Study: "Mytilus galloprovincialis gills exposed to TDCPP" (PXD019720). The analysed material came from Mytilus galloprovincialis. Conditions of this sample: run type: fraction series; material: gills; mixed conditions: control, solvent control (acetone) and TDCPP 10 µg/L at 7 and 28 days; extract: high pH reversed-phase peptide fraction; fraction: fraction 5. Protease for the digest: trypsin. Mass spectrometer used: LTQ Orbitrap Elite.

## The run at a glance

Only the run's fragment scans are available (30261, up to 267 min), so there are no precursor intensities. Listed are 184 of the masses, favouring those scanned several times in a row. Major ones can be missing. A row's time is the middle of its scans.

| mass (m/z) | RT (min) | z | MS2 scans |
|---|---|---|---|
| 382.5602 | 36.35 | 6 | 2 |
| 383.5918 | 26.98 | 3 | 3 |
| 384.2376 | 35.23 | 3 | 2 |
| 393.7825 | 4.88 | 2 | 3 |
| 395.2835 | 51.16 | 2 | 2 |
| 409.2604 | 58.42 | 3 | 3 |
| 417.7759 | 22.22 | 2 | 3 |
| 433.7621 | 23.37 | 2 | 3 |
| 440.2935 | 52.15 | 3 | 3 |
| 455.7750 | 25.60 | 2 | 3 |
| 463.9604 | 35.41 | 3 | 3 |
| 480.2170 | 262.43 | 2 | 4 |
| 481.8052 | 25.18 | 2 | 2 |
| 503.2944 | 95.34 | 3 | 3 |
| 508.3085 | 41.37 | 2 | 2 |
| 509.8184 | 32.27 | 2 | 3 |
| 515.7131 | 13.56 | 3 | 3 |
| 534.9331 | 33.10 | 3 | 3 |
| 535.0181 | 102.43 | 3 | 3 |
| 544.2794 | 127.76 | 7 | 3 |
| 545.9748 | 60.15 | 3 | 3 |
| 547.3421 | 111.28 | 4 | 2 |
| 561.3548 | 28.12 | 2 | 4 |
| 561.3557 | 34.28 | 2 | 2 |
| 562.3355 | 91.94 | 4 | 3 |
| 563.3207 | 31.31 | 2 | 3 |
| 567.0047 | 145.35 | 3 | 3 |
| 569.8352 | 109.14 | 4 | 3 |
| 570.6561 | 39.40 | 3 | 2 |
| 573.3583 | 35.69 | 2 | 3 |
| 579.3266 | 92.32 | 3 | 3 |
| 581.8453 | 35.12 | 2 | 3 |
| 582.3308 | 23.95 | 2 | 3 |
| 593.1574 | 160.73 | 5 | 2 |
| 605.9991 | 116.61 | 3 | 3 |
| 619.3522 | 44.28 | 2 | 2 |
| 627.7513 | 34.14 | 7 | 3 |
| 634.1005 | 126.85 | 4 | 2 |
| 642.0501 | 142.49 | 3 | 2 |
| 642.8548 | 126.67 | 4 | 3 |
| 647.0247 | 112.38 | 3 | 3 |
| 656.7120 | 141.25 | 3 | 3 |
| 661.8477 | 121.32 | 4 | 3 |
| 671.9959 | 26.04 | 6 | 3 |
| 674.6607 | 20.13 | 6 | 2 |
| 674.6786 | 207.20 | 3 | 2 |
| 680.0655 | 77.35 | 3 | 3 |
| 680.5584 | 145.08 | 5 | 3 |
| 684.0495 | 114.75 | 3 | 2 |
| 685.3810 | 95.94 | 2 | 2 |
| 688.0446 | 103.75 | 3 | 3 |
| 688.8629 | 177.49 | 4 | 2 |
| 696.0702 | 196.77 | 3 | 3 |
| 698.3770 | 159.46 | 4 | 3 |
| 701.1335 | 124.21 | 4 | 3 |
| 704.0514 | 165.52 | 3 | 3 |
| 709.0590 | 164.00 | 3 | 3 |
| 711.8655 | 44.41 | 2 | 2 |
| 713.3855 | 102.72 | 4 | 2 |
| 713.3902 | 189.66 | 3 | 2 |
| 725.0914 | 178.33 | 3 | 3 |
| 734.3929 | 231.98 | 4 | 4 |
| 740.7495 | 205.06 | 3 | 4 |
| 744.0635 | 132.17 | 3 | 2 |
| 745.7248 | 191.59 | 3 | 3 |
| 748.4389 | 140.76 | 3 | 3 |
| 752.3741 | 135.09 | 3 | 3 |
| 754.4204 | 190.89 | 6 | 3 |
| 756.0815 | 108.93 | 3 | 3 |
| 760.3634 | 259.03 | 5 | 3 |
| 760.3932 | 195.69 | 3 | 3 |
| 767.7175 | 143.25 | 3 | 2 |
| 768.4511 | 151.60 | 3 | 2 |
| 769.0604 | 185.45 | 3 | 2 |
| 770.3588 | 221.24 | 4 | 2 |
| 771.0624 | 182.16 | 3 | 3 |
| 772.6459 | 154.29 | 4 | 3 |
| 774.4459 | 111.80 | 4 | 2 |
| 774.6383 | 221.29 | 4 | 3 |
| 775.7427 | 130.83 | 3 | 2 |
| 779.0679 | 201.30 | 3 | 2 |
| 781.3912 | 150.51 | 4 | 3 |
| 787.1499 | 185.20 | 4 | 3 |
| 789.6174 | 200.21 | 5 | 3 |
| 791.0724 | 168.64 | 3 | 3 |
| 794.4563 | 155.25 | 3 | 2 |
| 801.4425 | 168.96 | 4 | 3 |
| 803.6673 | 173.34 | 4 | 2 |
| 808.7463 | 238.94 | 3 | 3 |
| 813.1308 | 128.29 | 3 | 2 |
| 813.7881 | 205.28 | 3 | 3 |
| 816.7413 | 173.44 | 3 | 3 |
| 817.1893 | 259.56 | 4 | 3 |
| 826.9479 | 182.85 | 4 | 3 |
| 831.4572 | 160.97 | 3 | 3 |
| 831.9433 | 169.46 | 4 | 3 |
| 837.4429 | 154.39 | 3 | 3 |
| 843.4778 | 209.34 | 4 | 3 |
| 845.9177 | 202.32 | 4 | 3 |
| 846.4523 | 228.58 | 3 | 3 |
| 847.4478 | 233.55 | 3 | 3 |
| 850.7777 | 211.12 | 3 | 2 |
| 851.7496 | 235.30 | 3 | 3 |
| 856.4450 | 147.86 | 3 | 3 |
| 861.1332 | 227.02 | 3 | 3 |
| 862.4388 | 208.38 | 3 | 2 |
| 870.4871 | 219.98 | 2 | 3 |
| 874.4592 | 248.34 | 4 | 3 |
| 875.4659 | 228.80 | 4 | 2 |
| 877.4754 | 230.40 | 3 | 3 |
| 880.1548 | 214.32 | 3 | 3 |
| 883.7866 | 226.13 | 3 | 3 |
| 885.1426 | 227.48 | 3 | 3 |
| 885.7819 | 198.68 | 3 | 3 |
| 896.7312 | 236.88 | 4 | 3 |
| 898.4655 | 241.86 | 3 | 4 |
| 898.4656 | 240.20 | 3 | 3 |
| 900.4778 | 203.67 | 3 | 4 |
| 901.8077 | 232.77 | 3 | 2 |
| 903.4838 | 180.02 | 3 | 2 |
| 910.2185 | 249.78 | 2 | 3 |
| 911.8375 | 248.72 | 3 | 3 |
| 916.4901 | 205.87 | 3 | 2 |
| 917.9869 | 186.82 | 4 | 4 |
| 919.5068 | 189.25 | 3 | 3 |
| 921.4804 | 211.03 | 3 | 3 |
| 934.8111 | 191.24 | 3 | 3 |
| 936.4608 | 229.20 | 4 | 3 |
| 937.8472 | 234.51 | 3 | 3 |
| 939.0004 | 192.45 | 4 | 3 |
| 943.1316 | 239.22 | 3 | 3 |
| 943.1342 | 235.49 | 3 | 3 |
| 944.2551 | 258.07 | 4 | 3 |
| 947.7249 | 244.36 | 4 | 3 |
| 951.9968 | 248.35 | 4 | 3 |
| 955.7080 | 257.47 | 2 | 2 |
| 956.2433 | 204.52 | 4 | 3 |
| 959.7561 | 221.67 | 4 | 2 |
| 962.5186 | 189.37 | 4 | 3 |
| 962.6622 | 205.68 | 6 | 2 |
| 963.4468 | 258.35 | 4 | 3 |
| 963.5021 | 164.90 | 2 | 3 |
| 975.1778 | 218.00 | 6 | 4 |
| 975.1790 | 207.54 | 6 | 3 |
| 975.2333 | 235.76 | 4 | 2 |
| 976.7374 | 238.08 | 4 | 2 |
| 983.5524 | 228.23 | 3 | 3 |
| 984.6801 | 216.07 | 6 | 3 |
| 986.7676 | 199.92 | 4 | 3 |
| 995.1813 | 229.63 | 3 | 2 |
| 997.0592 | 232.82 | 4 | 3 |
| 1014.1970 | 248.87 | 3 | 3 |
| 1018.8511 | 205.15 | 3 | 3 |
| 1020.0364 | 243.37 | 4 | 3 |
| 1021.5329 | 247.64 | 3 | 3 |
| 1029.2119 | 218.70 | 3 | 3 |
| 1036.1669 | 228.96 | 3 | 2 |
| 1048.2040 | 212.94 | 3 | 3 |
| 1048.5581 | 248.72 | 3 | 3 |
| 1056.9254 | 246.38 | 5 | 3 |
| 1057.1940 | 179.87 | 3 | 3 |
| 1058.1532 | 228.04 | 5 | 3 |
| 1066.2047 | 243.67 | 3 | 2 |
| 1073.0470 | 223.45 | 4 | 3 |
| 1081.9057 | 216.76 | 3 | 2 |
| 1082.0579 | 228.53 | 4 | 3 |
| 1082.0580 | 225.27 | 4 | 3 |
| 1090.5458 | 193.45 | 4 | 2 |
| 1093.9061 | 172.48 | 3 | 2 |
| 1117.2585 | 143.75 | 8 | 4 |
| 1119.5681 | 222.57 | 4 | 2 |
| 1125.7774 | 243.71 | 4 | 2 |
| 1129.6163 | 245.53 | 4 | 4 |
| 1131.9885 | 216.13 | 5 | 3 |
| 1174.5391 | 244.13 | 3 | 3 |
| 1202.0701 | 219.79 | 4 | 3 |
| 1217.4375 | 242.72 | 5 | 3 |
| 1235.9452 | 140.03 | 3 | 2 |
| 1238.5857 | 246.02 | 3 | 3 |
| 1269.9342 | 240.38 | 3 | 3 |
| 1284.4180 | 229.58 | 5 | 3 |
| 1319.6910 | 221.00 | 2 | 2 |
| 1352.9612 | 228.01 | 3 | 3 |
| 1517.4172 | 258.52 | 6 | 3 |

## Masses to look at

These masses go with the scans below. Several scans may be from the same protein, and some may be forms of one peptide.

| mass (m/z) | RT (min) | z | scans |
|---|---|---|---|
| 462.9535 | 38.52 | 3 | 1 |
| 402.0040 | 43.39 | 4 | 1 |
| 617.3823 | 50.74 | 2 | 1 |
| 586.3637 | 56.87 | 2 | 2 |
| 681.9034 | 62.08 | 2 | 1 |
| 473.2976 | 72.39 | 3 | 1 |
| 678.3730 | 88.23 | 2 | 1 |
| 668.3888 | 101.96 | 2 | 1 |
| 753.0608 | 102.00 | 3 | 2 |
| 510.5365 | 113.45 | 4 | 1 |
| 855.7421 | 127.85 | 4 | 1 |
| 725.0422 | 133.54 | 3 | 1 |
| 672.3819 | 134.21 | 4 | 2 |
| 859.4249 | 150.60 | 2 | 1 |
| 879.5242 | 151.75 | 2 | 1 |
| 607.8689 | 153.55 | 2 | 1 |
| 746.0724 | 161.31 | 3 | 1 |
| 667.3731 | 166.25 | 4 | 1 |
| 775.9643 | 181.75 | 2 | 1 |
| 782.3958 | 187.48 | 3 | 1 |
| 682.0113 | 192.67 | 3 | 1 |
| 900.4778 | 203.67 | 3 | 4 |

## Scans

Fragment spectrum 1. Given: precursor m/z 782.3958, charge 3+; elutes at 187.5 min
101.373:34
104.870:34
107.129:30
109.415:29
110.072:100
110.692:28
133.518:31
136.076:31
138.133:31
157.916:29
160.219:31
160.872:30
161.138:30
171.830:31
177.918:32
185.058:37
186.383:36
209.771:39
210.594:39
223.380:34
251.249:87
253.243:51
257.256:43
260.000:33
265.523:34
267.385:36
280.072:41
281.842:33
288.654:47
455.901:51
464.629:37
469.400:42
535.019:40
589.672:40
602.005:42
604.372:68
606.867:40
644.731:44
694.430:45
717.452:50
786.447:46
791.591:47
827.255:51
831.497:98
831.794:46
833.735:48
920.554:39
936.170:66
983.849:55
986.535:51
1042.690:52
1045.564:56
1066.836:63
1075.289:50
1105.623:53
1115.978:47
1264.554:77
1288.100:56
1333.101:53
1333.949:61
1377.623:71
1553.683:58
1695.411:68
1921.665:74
Call: (tmt)-LNFLNHLEEWTEQASER - 0.90
Source protein: DUF4455 domain-containing protein (MGAL_10B074286, A0A8B6C920)
Marked peaks: 1264.554 -> y10 | 1377.623 -> y11 | 604.372 -> b3 | 717.452 -> b4 | 831.497 -> b5 | 110.072 -> H immonium

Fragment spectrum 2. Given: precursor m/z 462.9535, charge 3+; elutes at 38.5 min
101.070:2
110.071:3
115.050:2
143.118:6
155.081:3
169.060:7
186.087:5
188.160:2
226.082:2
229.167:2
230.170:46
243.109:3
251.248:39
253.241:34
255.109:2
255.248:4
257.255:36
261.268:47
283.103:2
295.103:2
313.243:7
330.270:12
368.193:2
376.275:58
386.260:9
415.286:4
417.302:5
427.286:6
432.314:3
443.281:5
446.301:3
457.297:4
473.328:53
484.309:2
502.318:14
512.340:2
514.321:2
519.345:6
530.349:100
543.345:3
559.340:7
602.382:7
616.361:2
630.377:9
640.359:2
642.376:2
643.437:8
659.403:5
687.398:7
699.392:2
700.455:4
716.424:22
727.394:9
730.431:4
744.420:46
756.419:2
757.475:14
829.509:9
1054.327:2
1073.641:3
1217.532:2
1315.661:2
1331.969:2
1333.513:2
Call: SK(tmt)GQGGIGPK(tmt) - 0.99
Source protein: Transgelin (MGAL_10B074503, A0A8B6CWL2)
Marked peaks: 376.275 -> y1 | 473.328 -> y2 | 530.349 -> y3 | 643.437 -> y4 | 700.455 -> y5 | 757.475 -> y6 | 502.318 -> b3 | 630.377 -> b4 | 687.398 -> b5 | 744.420 -> b6 | 512.340 -> y3-H2O | 427.286 -> b2-H2O | 484.309 -> b3-H2O | 727.394 -> b6-NH3 | 417.302 -> a2 | 602.382 -> a4 | 659.403 -> a5 | 716.424 -> a6 | 115.050 -> int GG | 155.081 -> int GP | 186.087 -> int GQ | 243.109 -> int GQG | 415.286 -> int K(tmt)G | 543.345 -> int K(tmt)GQ | 101.070 -> Q immonium | 230.170 -> intact tag

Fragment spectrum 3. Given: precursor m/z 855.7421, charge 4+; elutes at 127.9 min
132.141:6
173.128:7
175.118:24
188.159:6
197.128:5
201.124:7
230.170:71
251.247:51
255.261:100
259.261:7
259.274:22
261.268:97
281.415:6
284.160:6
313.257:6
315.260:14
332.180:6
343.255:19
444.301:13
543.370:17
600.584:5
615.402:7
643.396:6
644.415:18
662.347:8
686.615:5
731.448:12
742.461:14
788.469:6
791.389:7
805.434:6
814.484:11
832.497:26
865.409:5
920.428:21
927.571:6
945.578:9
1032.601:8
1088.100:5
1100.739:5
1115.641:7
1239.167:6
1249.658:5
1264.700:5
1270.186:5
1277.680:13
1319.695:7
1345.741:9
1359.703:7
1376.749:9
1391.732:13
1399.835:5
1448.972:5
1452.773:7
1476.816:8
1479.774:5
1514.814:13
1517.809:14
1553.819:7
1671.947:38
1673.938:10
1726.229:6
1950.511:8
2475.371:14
Call: (tmt)-ITVTSTISTEEK(tmt)PVVVK(tmt)EESATVER - 0.99
Source protein: Paramyosin (catchin, Q9U0S5)
Marked peaks: 175.118 -> y1 | 662.347 -> y6 | 791.389 -> y7 | 920.428 -> y8 | 1277.680 -> y9 | 1376.749 -> y10 | 1671.947 -> y13 | 2475.371 -> y18 | 343.255 -> b1 | 444.301 -> b2 | 543.370 -> b3 | 644.415 -> b4 | 731.448 -> b5 | 832.497 -> b6 | 945.578 -> b7 | 1032.601 -> b8 | 1391.732 -> b11 | 814.484 -> b6-H2O | 927.571 -> b7-H2O | 1115.641 -> b9-H2O | 315.260 -> a1 | 230.170 -> intact tag

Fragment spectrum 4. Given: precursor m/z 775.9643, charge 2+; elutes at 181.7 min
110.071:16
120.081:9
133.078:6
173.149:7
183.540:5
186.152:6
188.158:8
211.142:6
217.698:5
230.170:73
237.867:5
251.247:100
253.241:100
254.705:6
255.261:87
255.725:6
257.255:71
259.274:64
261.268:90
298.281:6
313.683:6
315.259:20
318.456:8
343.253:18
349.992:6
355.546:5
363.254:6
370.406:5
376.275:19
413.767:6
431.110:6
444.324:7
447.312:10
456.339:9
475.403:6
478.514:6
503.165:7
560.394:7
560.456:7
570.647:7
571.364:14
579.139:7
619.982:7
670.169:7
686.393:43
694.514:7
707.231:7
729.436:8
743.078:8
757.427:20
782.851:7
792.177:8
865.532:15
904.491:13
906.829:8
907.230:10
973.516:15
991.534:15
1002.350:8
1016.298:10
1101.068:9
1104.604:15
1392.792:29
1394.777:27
Call: (tmt)-LLDDAFSLAK(tmt) - 0.99
Source protein: Uncharacterized protein (MGAL_10B050899, A0A8B6CRE2)
Marked peaks: 376.275 -> y1 | 447.312 -> y2 | 560.394 -> y3 | 865.532 -> y6 | 343.253 -> b1 | 456.339 -> b2 | 571.364 -> b3 | 686.393 -> b4 | 757.427 -> b5 | 904.491 -> b6 | 991.534 -> b7 | 1104.604 -> b8 | 973.516 -> b7-H2O | 315.259 -> a1 | 729.436 -> a5 | 120.081 -> F immonium | 230.170 -> intact tag

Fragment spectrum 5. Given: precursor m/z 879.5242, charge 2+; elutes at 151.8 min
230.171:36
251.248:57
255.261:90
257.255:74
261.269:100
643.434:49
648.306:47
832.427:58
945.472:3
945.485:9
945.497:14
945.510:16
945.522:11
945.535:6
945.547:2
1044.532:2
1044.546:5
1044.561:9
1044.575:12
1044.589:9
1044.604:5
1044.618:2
Call: (tmt)-DTSDLAIVAPGLK(tmt) - 0.90
Source protein: Paramyosin (catchin, Q9U0S5)
Marked peaks: 643.434 -> y4 | 648.306 -> b4 | 832.427 -> b6 | 945.510 -> b7 | 1044.575 -> b8 | 230.171 -> intact tag

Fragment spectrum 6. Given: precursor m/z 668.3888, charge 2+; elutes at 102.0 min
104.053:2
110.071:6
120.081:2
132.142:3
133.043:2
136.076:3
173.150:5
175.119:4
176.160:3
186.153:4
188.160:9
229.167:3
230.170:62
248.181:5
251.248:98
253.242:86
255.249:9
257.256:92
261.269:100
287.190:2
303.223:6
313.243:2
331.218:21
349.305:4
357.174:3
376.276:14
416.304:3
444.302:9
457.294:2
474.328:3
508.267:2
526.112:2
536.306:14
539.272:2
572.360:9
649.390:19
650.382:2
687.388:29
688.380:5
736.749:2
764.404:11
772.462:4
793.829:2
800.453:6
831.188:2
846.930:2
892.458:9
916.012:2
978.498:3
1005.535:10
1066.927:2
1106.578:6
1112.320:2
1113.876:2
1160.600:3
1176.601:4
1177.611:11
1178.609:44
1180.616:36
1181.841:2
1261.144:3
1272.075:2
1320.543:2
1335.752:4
Call: (tmt)-TLQDLC(cam)K(tmt) - 0.99
Source protein: BTB domain-containing protein (MGAL_10B057988, A0A8B6GV78)
Marked peaks: 376.276 -> y1 | 536.306 -> y2 | 649.390 -> y3 | 331.218 -> b1 | 444.302 -> b2 | 572.360 -> b3 | 687.388 -> b4 | 303.223 -> a1 | 416.304 -> a2 | 133.043 -> C(cam) immonium | 230.170 -> intact tag

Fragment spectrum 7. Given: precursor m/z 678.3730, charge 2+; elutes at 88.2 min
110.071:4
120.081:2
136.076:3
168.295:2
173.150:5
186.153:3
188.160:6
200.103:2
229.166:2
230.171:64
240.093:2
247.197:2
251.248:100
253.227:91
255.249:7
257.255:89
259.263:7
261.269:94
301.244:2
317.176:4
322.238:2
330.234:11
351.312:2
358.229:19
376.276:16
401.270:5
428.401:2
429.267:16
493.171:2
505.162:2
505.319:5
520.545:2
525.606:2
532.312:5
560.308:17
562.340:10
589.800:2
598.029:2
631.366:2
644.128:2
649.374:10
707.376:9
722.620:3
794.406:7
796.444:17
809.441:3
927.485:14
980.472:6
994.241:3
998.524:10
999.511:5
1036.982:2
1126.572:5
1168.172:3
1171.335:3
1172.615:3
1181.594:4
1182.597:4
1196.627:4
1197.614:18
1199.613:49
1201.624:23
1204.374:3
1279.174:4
Call: (tmt)-QAMFSGEK(tmt) - 0.99
Source protein: Glucose-6-phosphate isomerase (MGAL_10B071331, A0A8B6H328)
Marked peaks: 376.276 -> y1 | 505.319 -> y2 | 562.340 -> y3 | 649.374 -> y4 | 796.444 -> y5 | 927.485 -> y6 | 998.524 -> y7 | 358.229 -> b1 | 429.267 -> b2 | 560.308 -> b3 | 707.376 -> b4 | 794.406 -> b5 | 980.472 -> b7 | 631.366 -> y4-H2O | 330.234 -> a1 | 401.270 -> a2 | 532.312 -> a3 | 120.081 -> F immonium | 230.171 -> intact tag

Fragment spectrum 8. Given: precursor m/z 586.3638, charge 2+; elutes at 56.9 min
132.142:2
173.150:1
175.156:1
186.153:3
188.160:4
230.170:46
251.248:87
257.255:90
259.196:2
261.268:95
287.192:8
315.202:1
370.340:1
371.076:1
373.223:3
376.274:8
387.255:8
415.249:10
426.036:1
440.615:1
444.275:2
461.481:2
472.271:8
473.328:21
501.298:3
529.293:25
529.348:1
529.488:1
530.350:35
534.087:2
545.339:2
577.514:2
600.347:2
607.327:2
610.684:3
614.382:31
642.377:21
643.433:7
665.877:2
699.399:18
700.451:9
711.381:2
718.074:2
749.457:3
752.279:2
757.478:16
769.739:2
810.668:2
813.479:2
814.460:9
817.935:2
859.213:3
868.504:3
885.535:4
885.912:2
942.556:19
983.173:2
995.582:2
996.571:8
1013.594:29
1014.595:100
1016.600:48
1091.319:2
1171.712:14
Against scan 2, the neutral mass is about 215.13 Da lighter. The peaks in common include scan 2's y1, y2, y3, y4, y5 and y6. Shifted by that mass: scan 2's b3 to 287.192 (b1 here), b4 to 415.249 (b2 here), b5 to 472.271 (b3 here), b6 to 529.293 (b4 here).
Call: (tmt)-GQGGIGPK(tmt) - 0.99
Source protein: Transgelin (MGAL_10B074503, A0A8B6CWL2)
Marked peaks: 376.274 -> y1 | 473.328 -> y2 | 530.350 -> y3 | 643.433 -> y4 | 700.451 -> y5 | 757.478 -> y6 | 885.535 -> y7 | 287.192 -> b1 | 415.249 -> b2 | 472.271 -> b3 | 529.293 -> b4 | 642.377 -> b5 | 699.399 -> b6 | 868.504 -> y7-NH3 | 259.196 -> a1 | 387.255 -> a2 | 444.275 -> a3 | 501.298 -> a4 | 614.382 -> a5 | 1171.712 -> p | 230.170 -> intact tag

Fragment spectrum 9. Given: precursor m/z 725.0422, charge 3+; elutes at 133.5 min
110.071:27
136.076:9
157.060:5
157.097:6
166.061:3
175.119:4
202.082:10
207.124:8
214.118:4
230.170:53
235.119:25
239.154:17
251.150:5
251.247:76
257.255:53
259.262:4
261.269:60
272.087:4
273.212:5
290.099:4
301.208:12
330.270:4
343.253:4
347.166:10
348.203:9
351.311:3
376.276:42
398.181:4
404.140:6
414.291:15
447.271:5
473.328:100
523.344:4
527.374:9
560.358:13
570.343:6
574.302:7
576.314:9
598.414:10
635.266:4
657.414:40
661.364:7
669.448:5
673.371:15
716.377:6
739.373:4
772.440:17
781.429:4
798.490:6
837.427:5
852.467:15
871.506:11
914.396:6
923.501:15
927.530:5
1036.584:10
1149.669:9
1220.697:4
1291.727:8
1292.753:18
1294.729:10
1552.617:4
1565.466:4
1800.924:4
Call: NSSDLYPHLVEFNPSPK(tmt) - 0.90
Source protein: Uncharacterized protein (MGAL_10B044163, A0A8B6CM42)
Marked peaks: 376.276 -> y1 | 473.328 -> y2 | 560.358 -> y3 | 657.414 -> y4 | 202.082 -> b2 | 404.140 -> b4 | 914.396 -> b8 | 272.087 -> b3-NH3 | 290.099 -> int SSD | 348.203 -> int PHL | 398.181 -> int YPH | 447.271 -> int PHLV | 576.314 -> int PHLVE | 110.071 -> H immonium | 136.076 -> Y immonium | 230.170 -> intact tag

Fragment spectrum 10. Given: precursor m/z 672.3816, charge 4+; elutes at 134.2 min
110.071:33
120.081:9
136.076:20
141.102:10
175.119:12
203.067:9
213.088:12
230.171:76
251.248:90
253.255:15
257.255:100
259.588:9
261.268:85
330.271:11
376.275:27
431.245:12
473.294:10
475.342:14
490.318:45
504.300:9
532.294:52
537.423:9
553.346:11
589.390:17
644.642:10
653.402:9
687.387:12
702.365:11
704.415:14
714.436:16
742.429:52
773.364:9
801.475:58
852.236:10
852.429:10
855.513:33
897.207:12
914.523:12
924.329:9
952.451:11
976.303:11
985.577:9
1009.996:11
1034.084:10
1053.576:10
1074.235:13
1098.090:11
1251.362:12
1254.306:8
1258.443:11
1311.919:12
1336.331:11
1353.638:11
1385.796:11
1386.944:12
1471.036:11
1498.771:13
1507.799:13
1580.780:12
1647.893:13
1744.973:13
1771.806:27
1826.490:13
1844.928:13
Call: (tmt)-SNTPILVNDK(tmt)DVMPDVNK(tmt) - 0.99
Source protein: Glucose-6-phosphate isomerase (MGAL_10B071331, A0A8B6H328)
Marked peaks: 376.275 -> y1 | 490.318 -> y2 | 589.390 -> y3 | 704.415 -> y4 | 801.475 -> y5 | 431.245 -> b2 | 532.294 -> b3 | 742.429 -> b5 | 855.513 -> b6 | 473.294 -> y2-NH3 | 687.387 -> y4-NH3 | 504.300 -> a3 | 714.436 -> a5 | 702.365 -> int NDK(tmt)D | 230.171 -> intact tag

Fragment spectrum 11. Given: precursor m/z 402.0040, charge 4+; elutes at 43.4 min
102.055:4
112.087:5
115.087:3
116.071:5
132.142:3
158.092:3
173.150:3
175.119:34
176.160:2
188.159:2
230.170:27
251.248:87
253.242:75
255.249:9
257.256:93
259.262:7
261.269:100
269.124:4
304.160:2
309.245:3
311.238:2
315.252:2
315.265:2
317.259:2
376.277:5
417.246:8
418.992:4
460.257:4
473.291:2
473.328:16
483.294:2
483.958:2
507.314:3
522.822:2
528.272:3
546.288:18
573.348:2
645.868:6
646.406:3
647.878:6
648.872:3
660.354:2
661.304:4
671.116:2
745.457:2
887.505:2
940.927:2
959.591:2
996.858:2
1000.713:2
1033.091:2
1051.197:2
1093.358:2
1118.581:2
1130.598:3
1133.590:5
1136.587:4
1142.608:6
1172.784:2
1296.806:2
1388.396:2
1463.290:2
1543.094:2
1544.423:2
Call: (tmt)-K(tmt)K(tmt)DELER - 0.90
Source protein: Small subunit ribosomal protein S5e (MGAL_10B090487, A0A8B6CES0)
Marked peaks: 175.119 -> y1 | 304.160 -> y2 | 417.246 -> y3 | 546.288 -> y4 | 158.092 -> y1-NH3 | 528.272 -> y4-H2O | 102.055 -> E immonium | 112.087 -> R-NH3 immonium | 230.170 -> intact tag

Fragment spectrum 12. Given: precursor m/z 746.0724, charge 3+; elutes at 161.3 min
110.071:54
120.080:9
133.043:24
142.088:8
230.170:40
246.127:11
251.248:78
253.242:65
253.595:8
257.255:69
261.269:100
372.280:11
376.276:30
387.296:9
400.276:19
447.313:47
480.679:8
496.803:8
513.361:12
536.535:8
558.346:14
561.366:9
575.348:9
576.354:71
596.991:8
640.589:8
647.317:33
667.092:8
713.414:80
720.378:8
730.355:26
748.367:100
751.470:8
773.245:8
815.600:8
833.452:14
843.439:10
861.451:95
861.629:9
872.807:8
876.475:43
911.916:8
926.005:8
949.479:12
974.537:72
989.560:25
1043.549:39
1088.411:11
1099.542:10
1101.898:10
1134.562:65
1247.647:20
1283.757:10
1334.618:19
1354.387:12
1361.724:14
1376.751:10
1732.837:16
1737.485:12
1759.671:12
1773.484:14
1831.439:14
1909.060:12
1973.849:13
Call: (tmt)-SSNETILC(cam)LLYHEAK(tmt) - 0.99
Source protein: FERM domain-containing protein 8 (MGAL_10B063663, A0A8B6E5T3)
Marked peaks: 376.276 -> y1 | 447.313 -> y2 | 576.354 -> y3 | 713.414 -> y4 | 876.475 -> y5 | 989.560 -> y6 | 647.317 -> b4 | 748.367 -> b5 | 861.451 -> b6 | 974.537 -> b7 | 1134.562 -> b8 | 1247.647 -> b9 | 558.346 -> y3-H2O | 730.355 -> b5-H2O | 843.439 -> b6-H2O | 833.452 -> a6 | 110.071 -> H immonium | 133.043 -> C(cam) immonium | 230.170 -> intact tag

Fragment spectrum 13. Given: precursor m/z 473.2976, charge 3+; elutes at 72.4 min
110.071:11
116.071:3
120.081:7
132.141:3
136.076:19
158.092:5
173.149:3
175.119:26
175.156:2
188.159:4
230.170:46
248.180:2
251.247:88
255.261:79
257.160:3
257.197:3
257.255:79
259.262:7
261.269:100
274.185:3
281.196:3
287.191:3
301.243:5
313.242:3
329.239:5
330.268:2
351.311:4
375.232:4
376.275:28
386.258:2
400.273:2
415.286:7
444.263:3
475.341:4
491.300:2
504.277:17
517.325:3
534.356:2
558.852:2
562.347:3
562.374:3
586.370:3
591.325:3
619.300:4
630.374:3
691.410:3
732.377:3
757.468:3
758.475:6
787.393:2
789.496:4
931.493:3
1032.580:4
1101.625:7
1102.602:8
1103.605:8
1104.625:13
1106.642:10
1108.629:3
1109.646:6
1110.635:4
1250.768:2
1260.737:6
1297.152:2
Call: (tmt)-VK(tmt)LDETVR - 0.90
Source protein: DNA helicase (MGAL_10B081820, A0A8B6G8E2)
Marked peaks: 175.119 -> y1 | 274.185 -> y2 | 375.232 -> y3 | 504.277 -> y4 | 619.300 -> y5 | 732.377 -> y6 | 329.239 -> b1 | 158.092 -> y1-NH3 | 257.160 -> y2-NH3 | 301.243 -> a1 | 230.170 -> intact tag

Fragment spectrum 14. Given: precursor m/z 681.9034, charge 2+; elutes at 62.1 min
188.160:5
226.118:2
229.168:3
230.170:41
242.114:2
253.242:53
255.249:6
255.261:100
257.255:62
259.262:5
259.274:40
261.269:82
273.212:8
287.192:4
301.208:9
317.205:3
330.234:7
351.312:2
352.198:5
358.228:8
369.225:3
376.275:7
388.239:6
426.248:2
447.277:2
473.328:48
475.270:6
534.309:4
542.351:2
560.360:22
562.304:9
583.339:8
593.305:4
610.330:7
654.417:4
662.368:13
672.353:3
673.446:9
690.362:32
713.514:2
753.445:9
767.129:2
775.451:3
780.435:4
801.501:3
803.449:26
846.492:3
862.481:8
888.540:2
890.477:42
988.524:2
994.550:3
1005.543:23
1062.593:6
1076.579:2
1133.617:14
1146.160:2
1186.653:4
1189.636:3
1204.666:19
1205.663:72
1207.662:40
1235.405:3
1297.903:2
Call: (tmt)-ASSSQLSPK(tmt) - 0.99
Source protein: Paramyosin (catchin, Q9U0S5)
Marked peaks: 376.275 -> y1 | 473.328 -> y2 | 560.360 -> y3 | 673.446 -> y4 | 801.501 -> y5 | 888.540 -> y6 | 1062.593 -> y8 | 301.208 -> b1 | 388.239 -> b2 | 475.270 -> b3 | 562.304 -> b4 | 690.362 -> b5 | 803.449 -> b6 | 890.477 -> b7 | 542.351 -> y3-H2O | 672.353 -> b5-H2O | 273.212 -> a1 | 447.277 -> a3 | 534.309 -> a4 | 662.368 -> a5 | 775.451 -> a6 | 862.481 -> a7 | 230.170 -> intact tag
Further peaks fit a co-eluting peptide: (tmt)-GAPQVAPSGPPR, charge 2, m/z 681.89; its peaks: 358.228 -> b2 | 369.225 -> y3 | 426.248 -> y4 | 583.339 -> b4 | 610.330 -> y6 | 753.445 -> b6 | 780.435 -> y8 | 994.550 -> b9 | 1005.543 -> y10 | 1076.579 -> y11

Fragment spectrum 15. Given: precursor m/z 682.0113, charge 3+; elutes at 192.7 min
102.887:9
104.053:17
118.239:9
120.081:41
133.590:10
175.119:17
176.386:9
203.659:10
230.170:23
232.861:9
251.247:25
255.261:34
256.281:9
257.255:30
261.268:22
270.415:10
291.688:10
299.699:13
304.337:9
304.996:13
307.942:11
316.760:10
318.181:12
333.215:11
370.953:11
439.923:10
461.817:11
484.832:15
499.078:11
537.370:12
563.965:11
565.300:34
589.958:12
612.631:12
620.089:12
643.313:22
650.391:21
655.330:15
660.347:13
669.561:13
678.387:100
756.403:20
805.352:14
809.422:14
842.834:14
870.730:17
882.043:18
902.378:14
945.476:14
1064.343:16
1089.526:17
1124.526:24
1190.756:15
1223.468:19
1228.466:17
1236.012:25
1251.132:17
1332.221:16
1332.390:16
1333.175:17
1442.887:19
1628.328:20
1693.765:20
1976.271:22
Call: (tmt)-MFGLMEADFLDDVRR - 0.90
Source protein: Signal peptidase complex catalytic subunit SEC11 (MGAL_10B032605, A0A8B6BZ95)
Marked peaks: 175.119 -> y1 | 660.347 -> y5 | 565.300 -> b3 | 678.387 -> b4 | 809.422 -> b5 | 1124.526 -> b8 | 643.313 -> y5-NH3 | 756.403 -> y6-NH3 | 1089.526 -> y9-NH3 | 333.215 -> a1 | 650.391 -> a4 | 318.181 -> int FGL | 104.053 -> M immonium | 120.081 -> F immonium | 230.170 -> intact tag

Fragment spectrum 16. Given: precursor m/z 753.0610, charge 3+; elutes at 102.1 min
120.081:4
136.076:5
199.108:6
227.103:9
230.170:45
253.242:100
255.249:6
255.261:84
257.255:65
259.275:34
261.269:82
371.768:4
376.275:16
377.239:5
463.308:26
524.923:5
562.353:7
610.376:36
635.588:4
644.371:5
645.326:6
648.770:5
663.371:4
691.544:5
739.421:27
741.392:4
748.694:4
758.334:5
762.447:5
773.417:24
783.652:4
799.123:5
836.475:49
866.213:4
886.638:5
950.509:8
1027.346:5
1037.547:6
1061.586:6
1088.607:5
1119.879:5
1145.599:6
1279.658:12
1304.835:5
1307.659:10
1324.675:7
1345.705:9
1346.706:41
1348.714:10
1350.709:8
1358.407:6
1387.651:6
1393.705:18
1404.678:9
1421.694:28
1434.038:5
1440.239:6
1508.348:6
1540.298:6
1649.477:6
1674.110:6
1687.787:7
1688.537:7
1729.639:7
Call: (tmt)-FQREPTTMSNPEFSK(tmt) - 0.99
Source protein: Uncharacterized protein (MGAL_10B044163, A0A8B6CM42)
Marked peaks: 376.275 -> y1 | 463.308 -> y2 | 610.376 -> y3 | 739.421 -> y4 | 836.475 -> y5 | 950.509 -> y6 | 1037.547 -> y7 | 377.239 -> b1 | 1307.659 -> b9 | 1421.694 -> b10 | 644.371 -> b3-NH3 | 773.417 -> b4-NH3 | 645.326 -> b9-H2O++ | 1404.678 -> b10-NH3 | 1393.705 -> a10 | 120.081 -> F immonium | 230.170 -> intact tag

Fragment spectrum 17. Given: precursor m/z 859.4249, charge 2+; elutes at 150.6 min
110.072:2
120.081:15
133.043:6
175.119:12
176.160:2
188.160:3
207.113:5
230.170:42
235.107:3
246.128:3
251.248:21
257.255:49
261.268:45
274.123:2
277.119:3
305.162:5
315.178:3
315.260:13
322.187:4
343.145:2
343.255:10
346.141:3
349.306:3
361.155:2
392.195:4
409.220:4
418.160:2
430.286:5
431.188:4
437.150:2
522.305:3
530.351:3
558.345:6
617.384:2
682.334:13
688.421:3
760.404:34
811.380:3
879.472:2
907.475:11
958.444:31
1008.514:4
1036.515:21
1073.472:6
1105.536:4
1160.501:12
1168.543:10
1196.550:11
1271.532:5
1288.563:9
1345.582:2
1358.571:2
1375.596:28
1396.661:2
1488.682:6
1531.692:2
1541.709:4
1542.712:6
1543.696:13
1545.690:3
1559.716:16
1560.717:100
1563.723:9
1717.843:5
Call: (tmt)-LSQSDFEC(cam)ISFR - 0.99
Source protein: Alpha-galactosidase (MGAL_10B030164, A0A8B6FIB0)
Marked peaks: 175.119 -> y1 | 322.187 -> y2 | 409.220 -> y3 | 522.305 -> y4 | 682.334 -> y5 | 811.380 -> y6 | 958.444 -> y7 | 1073.472 -> y8 | 1160.501 -> y9 | 1288.563 -> y10 | 1375.596 -> y11 | 343.255 -> b1 | 430.286 -> b2 | 558.345 -> b3 | 760.404 -> b5 | 907.475 -> b6 | 1036.515 -> b7 | 1196.550 -> b8 | 1396.661 -> b10 | 305.162 -> y2-NH3 | 392.195 -> y3-NH3 | 1271.532 -> y10-NH3 | 1358.571 -> y11-NH3 | 315.260 -> a1 | 530.351 -> a3 | 879.472 -> a6 | 1008.514 -> a7 | 1717.843 -> p | 207.113 -> int SF-CO | 235.107 -> int SF | 246.128 -> int C(cam)I-CO | 274.123 -> int C(cam)I | 277.119 -> int FE | 343.145 -> int C(cam)IS-H2O | 361.155 -> int C(cam)IS | 418.160 -> int SQSD | 437.150 -> int FEC(cam) | 120.081 -> F immonium | 133.043 -> C(cam) immonium | 230.170 -> intact tag

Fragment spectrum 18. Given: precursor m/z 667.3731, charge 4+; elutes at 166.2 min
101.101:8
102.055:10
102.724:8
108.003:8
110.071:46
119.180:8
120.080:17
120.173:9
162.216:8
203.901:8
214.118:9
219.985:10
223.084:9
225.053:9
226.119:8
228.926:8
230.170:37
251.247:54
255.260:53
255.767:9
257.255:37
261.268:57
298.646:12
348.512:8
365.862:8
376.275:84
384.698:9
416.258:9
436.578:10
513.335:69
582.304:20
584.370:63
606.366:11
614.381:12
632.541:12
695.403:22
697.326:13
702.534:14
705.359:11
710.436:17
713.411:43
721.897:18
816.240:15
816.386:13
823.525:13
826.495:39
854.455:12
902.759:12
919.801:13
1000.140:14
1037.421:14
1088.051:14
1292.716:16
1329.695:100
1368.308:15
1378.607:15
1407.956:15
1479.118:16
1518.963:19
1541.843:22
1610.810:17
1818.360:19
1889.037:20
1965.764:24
Call: (tmt)-RVEILC(cam)VDDLVNNALEAHK(tmt) - 0.99
Source protein: Sperm flagellar protein 2 (MGAL_10B022787, A0A8B6BJV7)
Marked peaks: 376.275 -> y1 | 513.335 -> y2 | 584.370 -> y3 | 713.411 -> y4 | 826.495 -> y5 | 614.381 -> b3 | 1329.695 -> b9 | 721.897 -> b10++ | 1541.843 -> b11 | 695.403 -> y4-H2O | 710.436 -> b4-NH3 | 823.525 -> b5-NH3 | 214.118 -> int VN | 102.055 -> E immonium | 110.071 -> H immonium | 230.170 -> intact tag

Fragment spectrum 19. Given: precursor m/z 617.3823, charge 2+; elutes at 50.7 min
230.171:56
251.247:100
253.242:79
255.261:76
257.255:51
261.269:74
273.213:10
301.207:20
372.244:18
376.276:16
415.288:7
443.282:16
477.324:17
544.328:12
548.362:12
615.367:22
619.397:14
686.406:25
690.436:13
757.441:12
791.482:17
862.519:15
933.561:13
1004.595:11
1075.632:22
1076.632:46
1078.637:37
Call: (tmt)-AAATAAATK(tmt) - 0.99
Source protein: Sperm flagellar protein 2 (MGAL_10B022787, A0A8B6BJV7)
Marked peaks: 376.276 -> y1 | 477.324 -> y2 | 548.362 -> y3 | 619.397 -> y4 | 690.436 -> y5 | 791.482 -> y6 | 862.519 -> y7 | 933.561 -> y8 | 301.207 -> b1 | 372.244 -> b2 | 443.282 -> b3 | 544.328 -> b4 | 615.367 -> b5 | 686.406 -> b6 | 757.441 -> b7 | 273.213 -> a1 | 415.288 -> a3 | 230.171 -> intact tag

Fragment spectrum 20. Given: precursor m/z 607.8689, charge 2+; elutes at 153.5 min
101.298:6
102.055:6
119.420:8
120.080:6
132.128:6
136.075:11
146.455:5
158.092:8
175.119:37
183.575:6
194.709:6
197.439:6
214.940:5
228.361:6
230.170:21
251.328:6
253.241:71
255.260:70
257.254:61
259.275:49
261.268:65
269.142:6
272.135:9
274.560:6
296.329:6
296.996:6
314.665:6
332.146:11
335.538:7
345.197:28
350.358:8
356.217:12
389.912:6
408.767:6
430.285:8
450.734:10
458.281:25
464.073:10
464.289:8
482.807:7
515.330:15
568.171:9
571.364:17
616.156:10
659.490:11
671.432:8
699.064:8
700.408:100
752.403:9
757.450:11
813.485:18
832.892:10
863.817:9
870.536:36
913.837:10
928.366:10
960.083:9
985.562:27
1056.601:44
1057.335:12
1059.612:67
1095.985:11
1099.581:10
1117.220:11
Call: (tmt)-DLIEILNR - 0.80; alternatively another sequence or form - 0.20
Source protein: Uncharacterized protein (MGAL_10B050899, A0A8B6CRE2), if the peptide is right
Marked peaks: 175.119 -> y1 | 515.330 -> y4 | 757.450 -> y6 | 870.536 -> y7 | 345.197 -> b1 | 458.281 -> b2 | 571.364 -> b3 | 700.408 -> b4 | 813.485 -> b5 | 158.092 -> y1-NH3 | 272.135 -> y2-NH3 | 430.285 -> a2 | 356.217 -> int LIE | 102.055 -> E immonium | 230.170 -> intact tag

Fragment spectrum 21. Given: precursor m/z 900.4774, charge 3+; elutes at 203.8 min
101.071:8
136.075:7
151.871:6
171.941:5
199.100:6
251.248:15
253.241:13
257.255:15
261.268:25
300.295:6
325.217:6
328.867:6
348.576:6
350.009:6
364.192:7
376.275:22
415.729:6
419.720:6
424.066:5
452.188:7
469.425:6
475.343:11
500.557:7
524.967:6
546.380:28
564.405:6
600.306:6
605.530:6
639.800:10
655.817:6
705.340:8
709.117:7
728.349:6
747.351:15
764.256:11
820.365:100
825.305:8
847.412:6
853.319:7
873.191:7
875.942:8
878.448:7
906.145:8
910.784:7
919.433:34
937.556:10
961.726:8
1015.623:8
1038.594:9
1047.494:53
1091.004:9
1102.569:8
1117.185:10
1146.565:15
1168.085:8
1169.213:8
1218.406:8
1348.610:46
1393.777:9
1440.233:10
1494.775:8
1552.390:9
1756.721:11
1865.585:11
Call: (tmt)-WSSDDVQVSDISLTDYIAVK(tmt) - 0.99
Source protein: Small subunit ribosomal protein S5e (MGAL_10B090487, A0A8B6CES0)
Marked peaks: 376.275 -> y1 | 475.343 -> y2 | 546.380 -> y3 | 937.556 -> y6 | 1038.594 -> y7 | 705.340 -> b4 | 820.365 -> b5 | 919.433 -> b6 | 1047.494 -> b7 | 1146.565 -> b8 | 1348.610 -> b10 | 101.071 -> Q immonium | 136.075 -> Y immonium

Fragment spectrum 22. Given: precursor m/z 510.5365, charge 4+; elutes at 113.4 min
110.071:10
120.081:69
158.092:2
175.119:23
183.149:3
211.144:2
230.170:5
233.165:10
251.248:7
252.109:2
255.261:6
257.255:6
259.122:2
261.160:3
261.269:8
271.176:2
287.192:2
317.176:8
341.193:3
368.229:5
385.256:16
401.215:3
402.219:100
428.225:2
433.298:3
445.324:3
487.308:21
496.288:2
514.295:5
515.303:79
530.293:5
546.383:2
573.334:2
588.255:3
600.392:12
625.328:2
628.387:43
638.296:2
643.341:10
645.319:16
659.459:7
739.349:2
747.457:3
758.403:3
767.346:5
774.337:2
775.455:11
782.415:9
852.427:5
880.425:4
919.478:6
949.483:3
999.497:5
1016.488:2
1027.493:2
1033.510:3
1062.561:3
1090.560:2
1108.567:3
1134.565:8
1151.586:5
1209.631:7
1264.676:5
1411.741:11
Call: (tmt)-GDLLFLTNHREEPIR - 0.99
Source protein: Signal peptidase complex catalytic subunit SEC11 (MGAL_10B032605, A0A8B6BZ95)
Marked peaks: 175.119 -> y1 | 385.256 -> y3 | 514.295 -> y4 | 643.341 -> y5 | 1151.586 -> y9 | 1264.676 -> y10 | 1411.741 -> y11 | 287.192 -> b1 | 402.219 -> b2 | 515.303 -> b3 | 628.387 -> b4 | 775.455 -> b5 | 158.092 -> y1-NH3 | 271.176 -> y2-NH3 | 368.229 -> y3-NH3 | 496.288 -> y4-H2O | 625.328 -> y5-H2O | 782.415 -> y6-NH3 | 919.478 -> y7-NH3 | 1033.510 -> y8-NH3 | 1134.565 -> y9-NH3 | 487.308 -> a3 | 600.392 -> a4 | 747.457 -> a5 | 183.149 -> int PI-CO | 211.144 -> int PI | 233.165 -> int LF-CO | 252.109 -> int NH | 261.160 -> int LF | 110.071 -> H immonium | 120.081 -> F immonium | 230.170 -> intact tag

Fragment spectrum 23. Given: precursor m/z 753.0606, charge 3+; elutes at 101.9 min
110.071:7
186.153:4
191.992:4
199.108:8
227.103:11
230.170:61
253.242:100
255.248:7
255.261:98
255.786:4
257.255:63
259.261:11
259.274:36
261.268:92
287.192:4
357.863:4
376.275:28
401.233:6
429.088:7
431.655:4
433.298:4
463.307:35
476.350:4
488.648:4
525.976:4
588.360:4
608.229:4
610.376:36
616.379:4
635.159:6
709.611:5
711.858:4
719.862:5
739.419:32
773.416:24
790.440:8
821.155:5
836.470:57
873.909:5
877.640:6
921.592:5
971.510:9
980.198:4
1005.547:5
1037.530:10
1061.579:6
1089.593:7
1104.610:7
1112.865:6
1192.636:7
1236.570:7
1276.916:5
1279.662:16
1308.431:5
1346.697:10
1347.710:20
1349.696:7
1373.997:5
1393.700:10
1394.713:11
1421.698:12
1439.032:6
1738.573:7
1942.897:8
The same precursor as scan 16 and at about the same time. Shared peaks include scan 16's b10, y1, y2, y3, y4 and y5.
Call: (tmt)-FQREPTTMSNPEFSK(tmt) - 0.99
Source protein: Uncharacterized protein (MGAL_10B044163, A0A8B6CM42)
Marked peaks: 376.275 -> y1 | 463.307 -> y2 | 610.376 -> y3 | 739.419 -> y4 | 836.470 -> y5 | 790.440 -> b4 | 1089.593 -> b7 | 1421.698 -> b10 | 773.416 -> b4-NH3 | 971.510 -> b6-NH3 | 1393.700 -> a10 | 230.170 -> intact tag | 1394.713 -> a10 13C

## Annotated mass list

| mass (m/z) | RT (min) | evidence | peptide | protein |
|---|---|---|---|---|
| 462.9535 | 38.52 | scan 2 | SK(tmt)GQGGIGPK(tmt) | Transgelin (A0A8B6CWL2) |
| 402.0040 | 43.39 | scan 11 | (tmt)-K(tmt)K(tmt)DELER | Small subunit ribosomal protein S5e (A0A8B6CES0) |
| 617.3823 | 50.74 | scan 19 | (tmt)-AAATAAATK(tmt) | Sperm flagellar protein 2 (A0A8B6BJV7) |
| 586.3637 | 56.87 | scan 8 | (tmt)-GQGGIGPK(tmt) | Transgelin (A0A8B6CWL2) |
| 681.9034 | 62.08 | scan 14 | (tmt)-ASSSQLSPK(tmt) | catchin |
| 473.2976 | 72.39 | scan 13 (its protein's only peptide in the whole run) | (tmt)-VK(tmt)LDETVR | DNA helicase (A0A8B6G8E2) (rests on one peptide) |
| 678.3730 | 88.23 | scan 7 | (tmt)-QAMFSGEK(tmt) | Glucose-6-phosphate isomerase (A0A8B6H328) |
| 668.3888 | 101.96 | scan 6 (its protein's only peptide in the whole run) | (tmt)-TLQDLC(cam)K(tmt) | BTB domain-containing protein (A0A8B6GV78) (rests on one peptide) |
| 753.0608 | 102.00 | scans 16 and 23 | (tmt)-FQREPTTMSNPEFSK(tmt) | Uncharacterized protein (A0A8B6CM42) |
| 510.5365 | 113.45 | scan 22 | (tmt)-GDLLFLTNHREEPIR | Signal peptidase complex catalytic subunit SEC11 (A0A8B6BZ95) |
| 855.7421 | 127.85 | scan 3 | (tmt)-ITVTSTISTEEK(tmt)PVVVK(tmt)EESATVER | catchin |
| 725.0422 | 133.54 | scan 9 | NSSDLYPHLVEFNPSPK(tmt) | Uncharacterized protein (A0A8B6CM42) |
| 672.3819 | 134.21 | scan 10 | (tmt)-SNTPILVNDK(tmt)DVMPDVNK(tmt) | Glucose-6-phosphate isomerase (A0A8B6H328) |
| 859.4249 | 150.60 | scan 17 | (tmt)-LSQSDFEC(cam)ISFR | Alpha-galactosidase (A0A8B6FIB0) |
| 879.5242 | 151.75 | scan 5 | (tmt)-DTSDLAIVAPGLK(tmt) | catchin |
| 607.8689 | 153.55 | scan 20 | (tmt)-DLIEILNR (uncertain) | Uncharacterized protein (A0A8B6CRE2), if the peptide is right |
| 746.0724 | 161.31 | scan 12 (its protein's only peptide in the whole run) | (tmt)-SSNETILC(cam)LLYHEAK(tmt) | FERM domain-containing protein 8 (A0A8B6E5T3) (rests on one peptide) |
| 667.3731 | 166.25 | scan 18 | (tmt)-RVEILC(cam)VDDLVNNALEAHK(tmt) | Sperm flagellar protein 2 (A0A8B6BJV7) |
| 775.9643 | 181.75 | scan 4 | (tmt)-LLDDAFSLAK(tmt) | Uncharacterized protein (A0A8B6CRE2) |
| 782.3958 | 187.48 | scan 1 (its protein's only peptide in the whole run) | (tmt)-LNFLNHLEEWTEQASER | DUF4455 domain-containing protein (A0A8B6C920) (rests on one peptide) |
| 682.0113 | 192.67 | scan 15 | (tmt)-MFGLMEADFLDDVRR | Signal peptidase complex catalytic subunit SEC11 (A0A8B6BZ95) |
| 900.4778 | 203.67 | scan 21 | (tmt)-WSSDDVQVSDISLTDYIAVK(tmt) | Small subunit ribosomal protein S5e (A0A8B6CES0) |

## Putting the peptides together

- Scans 2 and 8: 2 peptides of Transgelin (MGAL_10B074503, A0A8B6CWL2). These scans cover residues 138-147 of its 193 residues.
- Scans 3, 5 and 14: 3 peptides of Paramyosin (catchin, Q9U0S5). These scans cover residues 6-30, 59-67 and 140-152 of its 985 residues.
- Scans 7 and 10: 2 peptides of Glucose-6-phosphate isomerase (MGAL_10B071331, A0A8B6H328). These scans cover residues 87-94 and 112-129 of its 561 residues.
- Scans 9, 16 and 23: 2 peptides of Uncharacterized protein (MGAL_10B044163, A0A8B6CM42). These scans cover residues 14-30 and 59-73 of its 187 residues.
- Scans 11 and 21: 2 peptides of Small subunit ribosomal protein S5e (MGAL_10B090487, A0A8B6CES0). These scans cover residues 24-43 and 193-199 of its 205 residues.
- Scans 15 and 22: 2 peptides of Signal peptidase complex catalytic subunit SEC11 (MGAL_10B032605, A0A8B6BZ95). These scans cover residues 1-15 and 67-81 of its 182 residues.
- Scans 18 and 19: 2 peptides of Sperm flagellar protein 2 (MGAL_10B022787, A0A8B6BJV7). These scans cover residues 585-603 and 1390-1398 of its 1887 residues.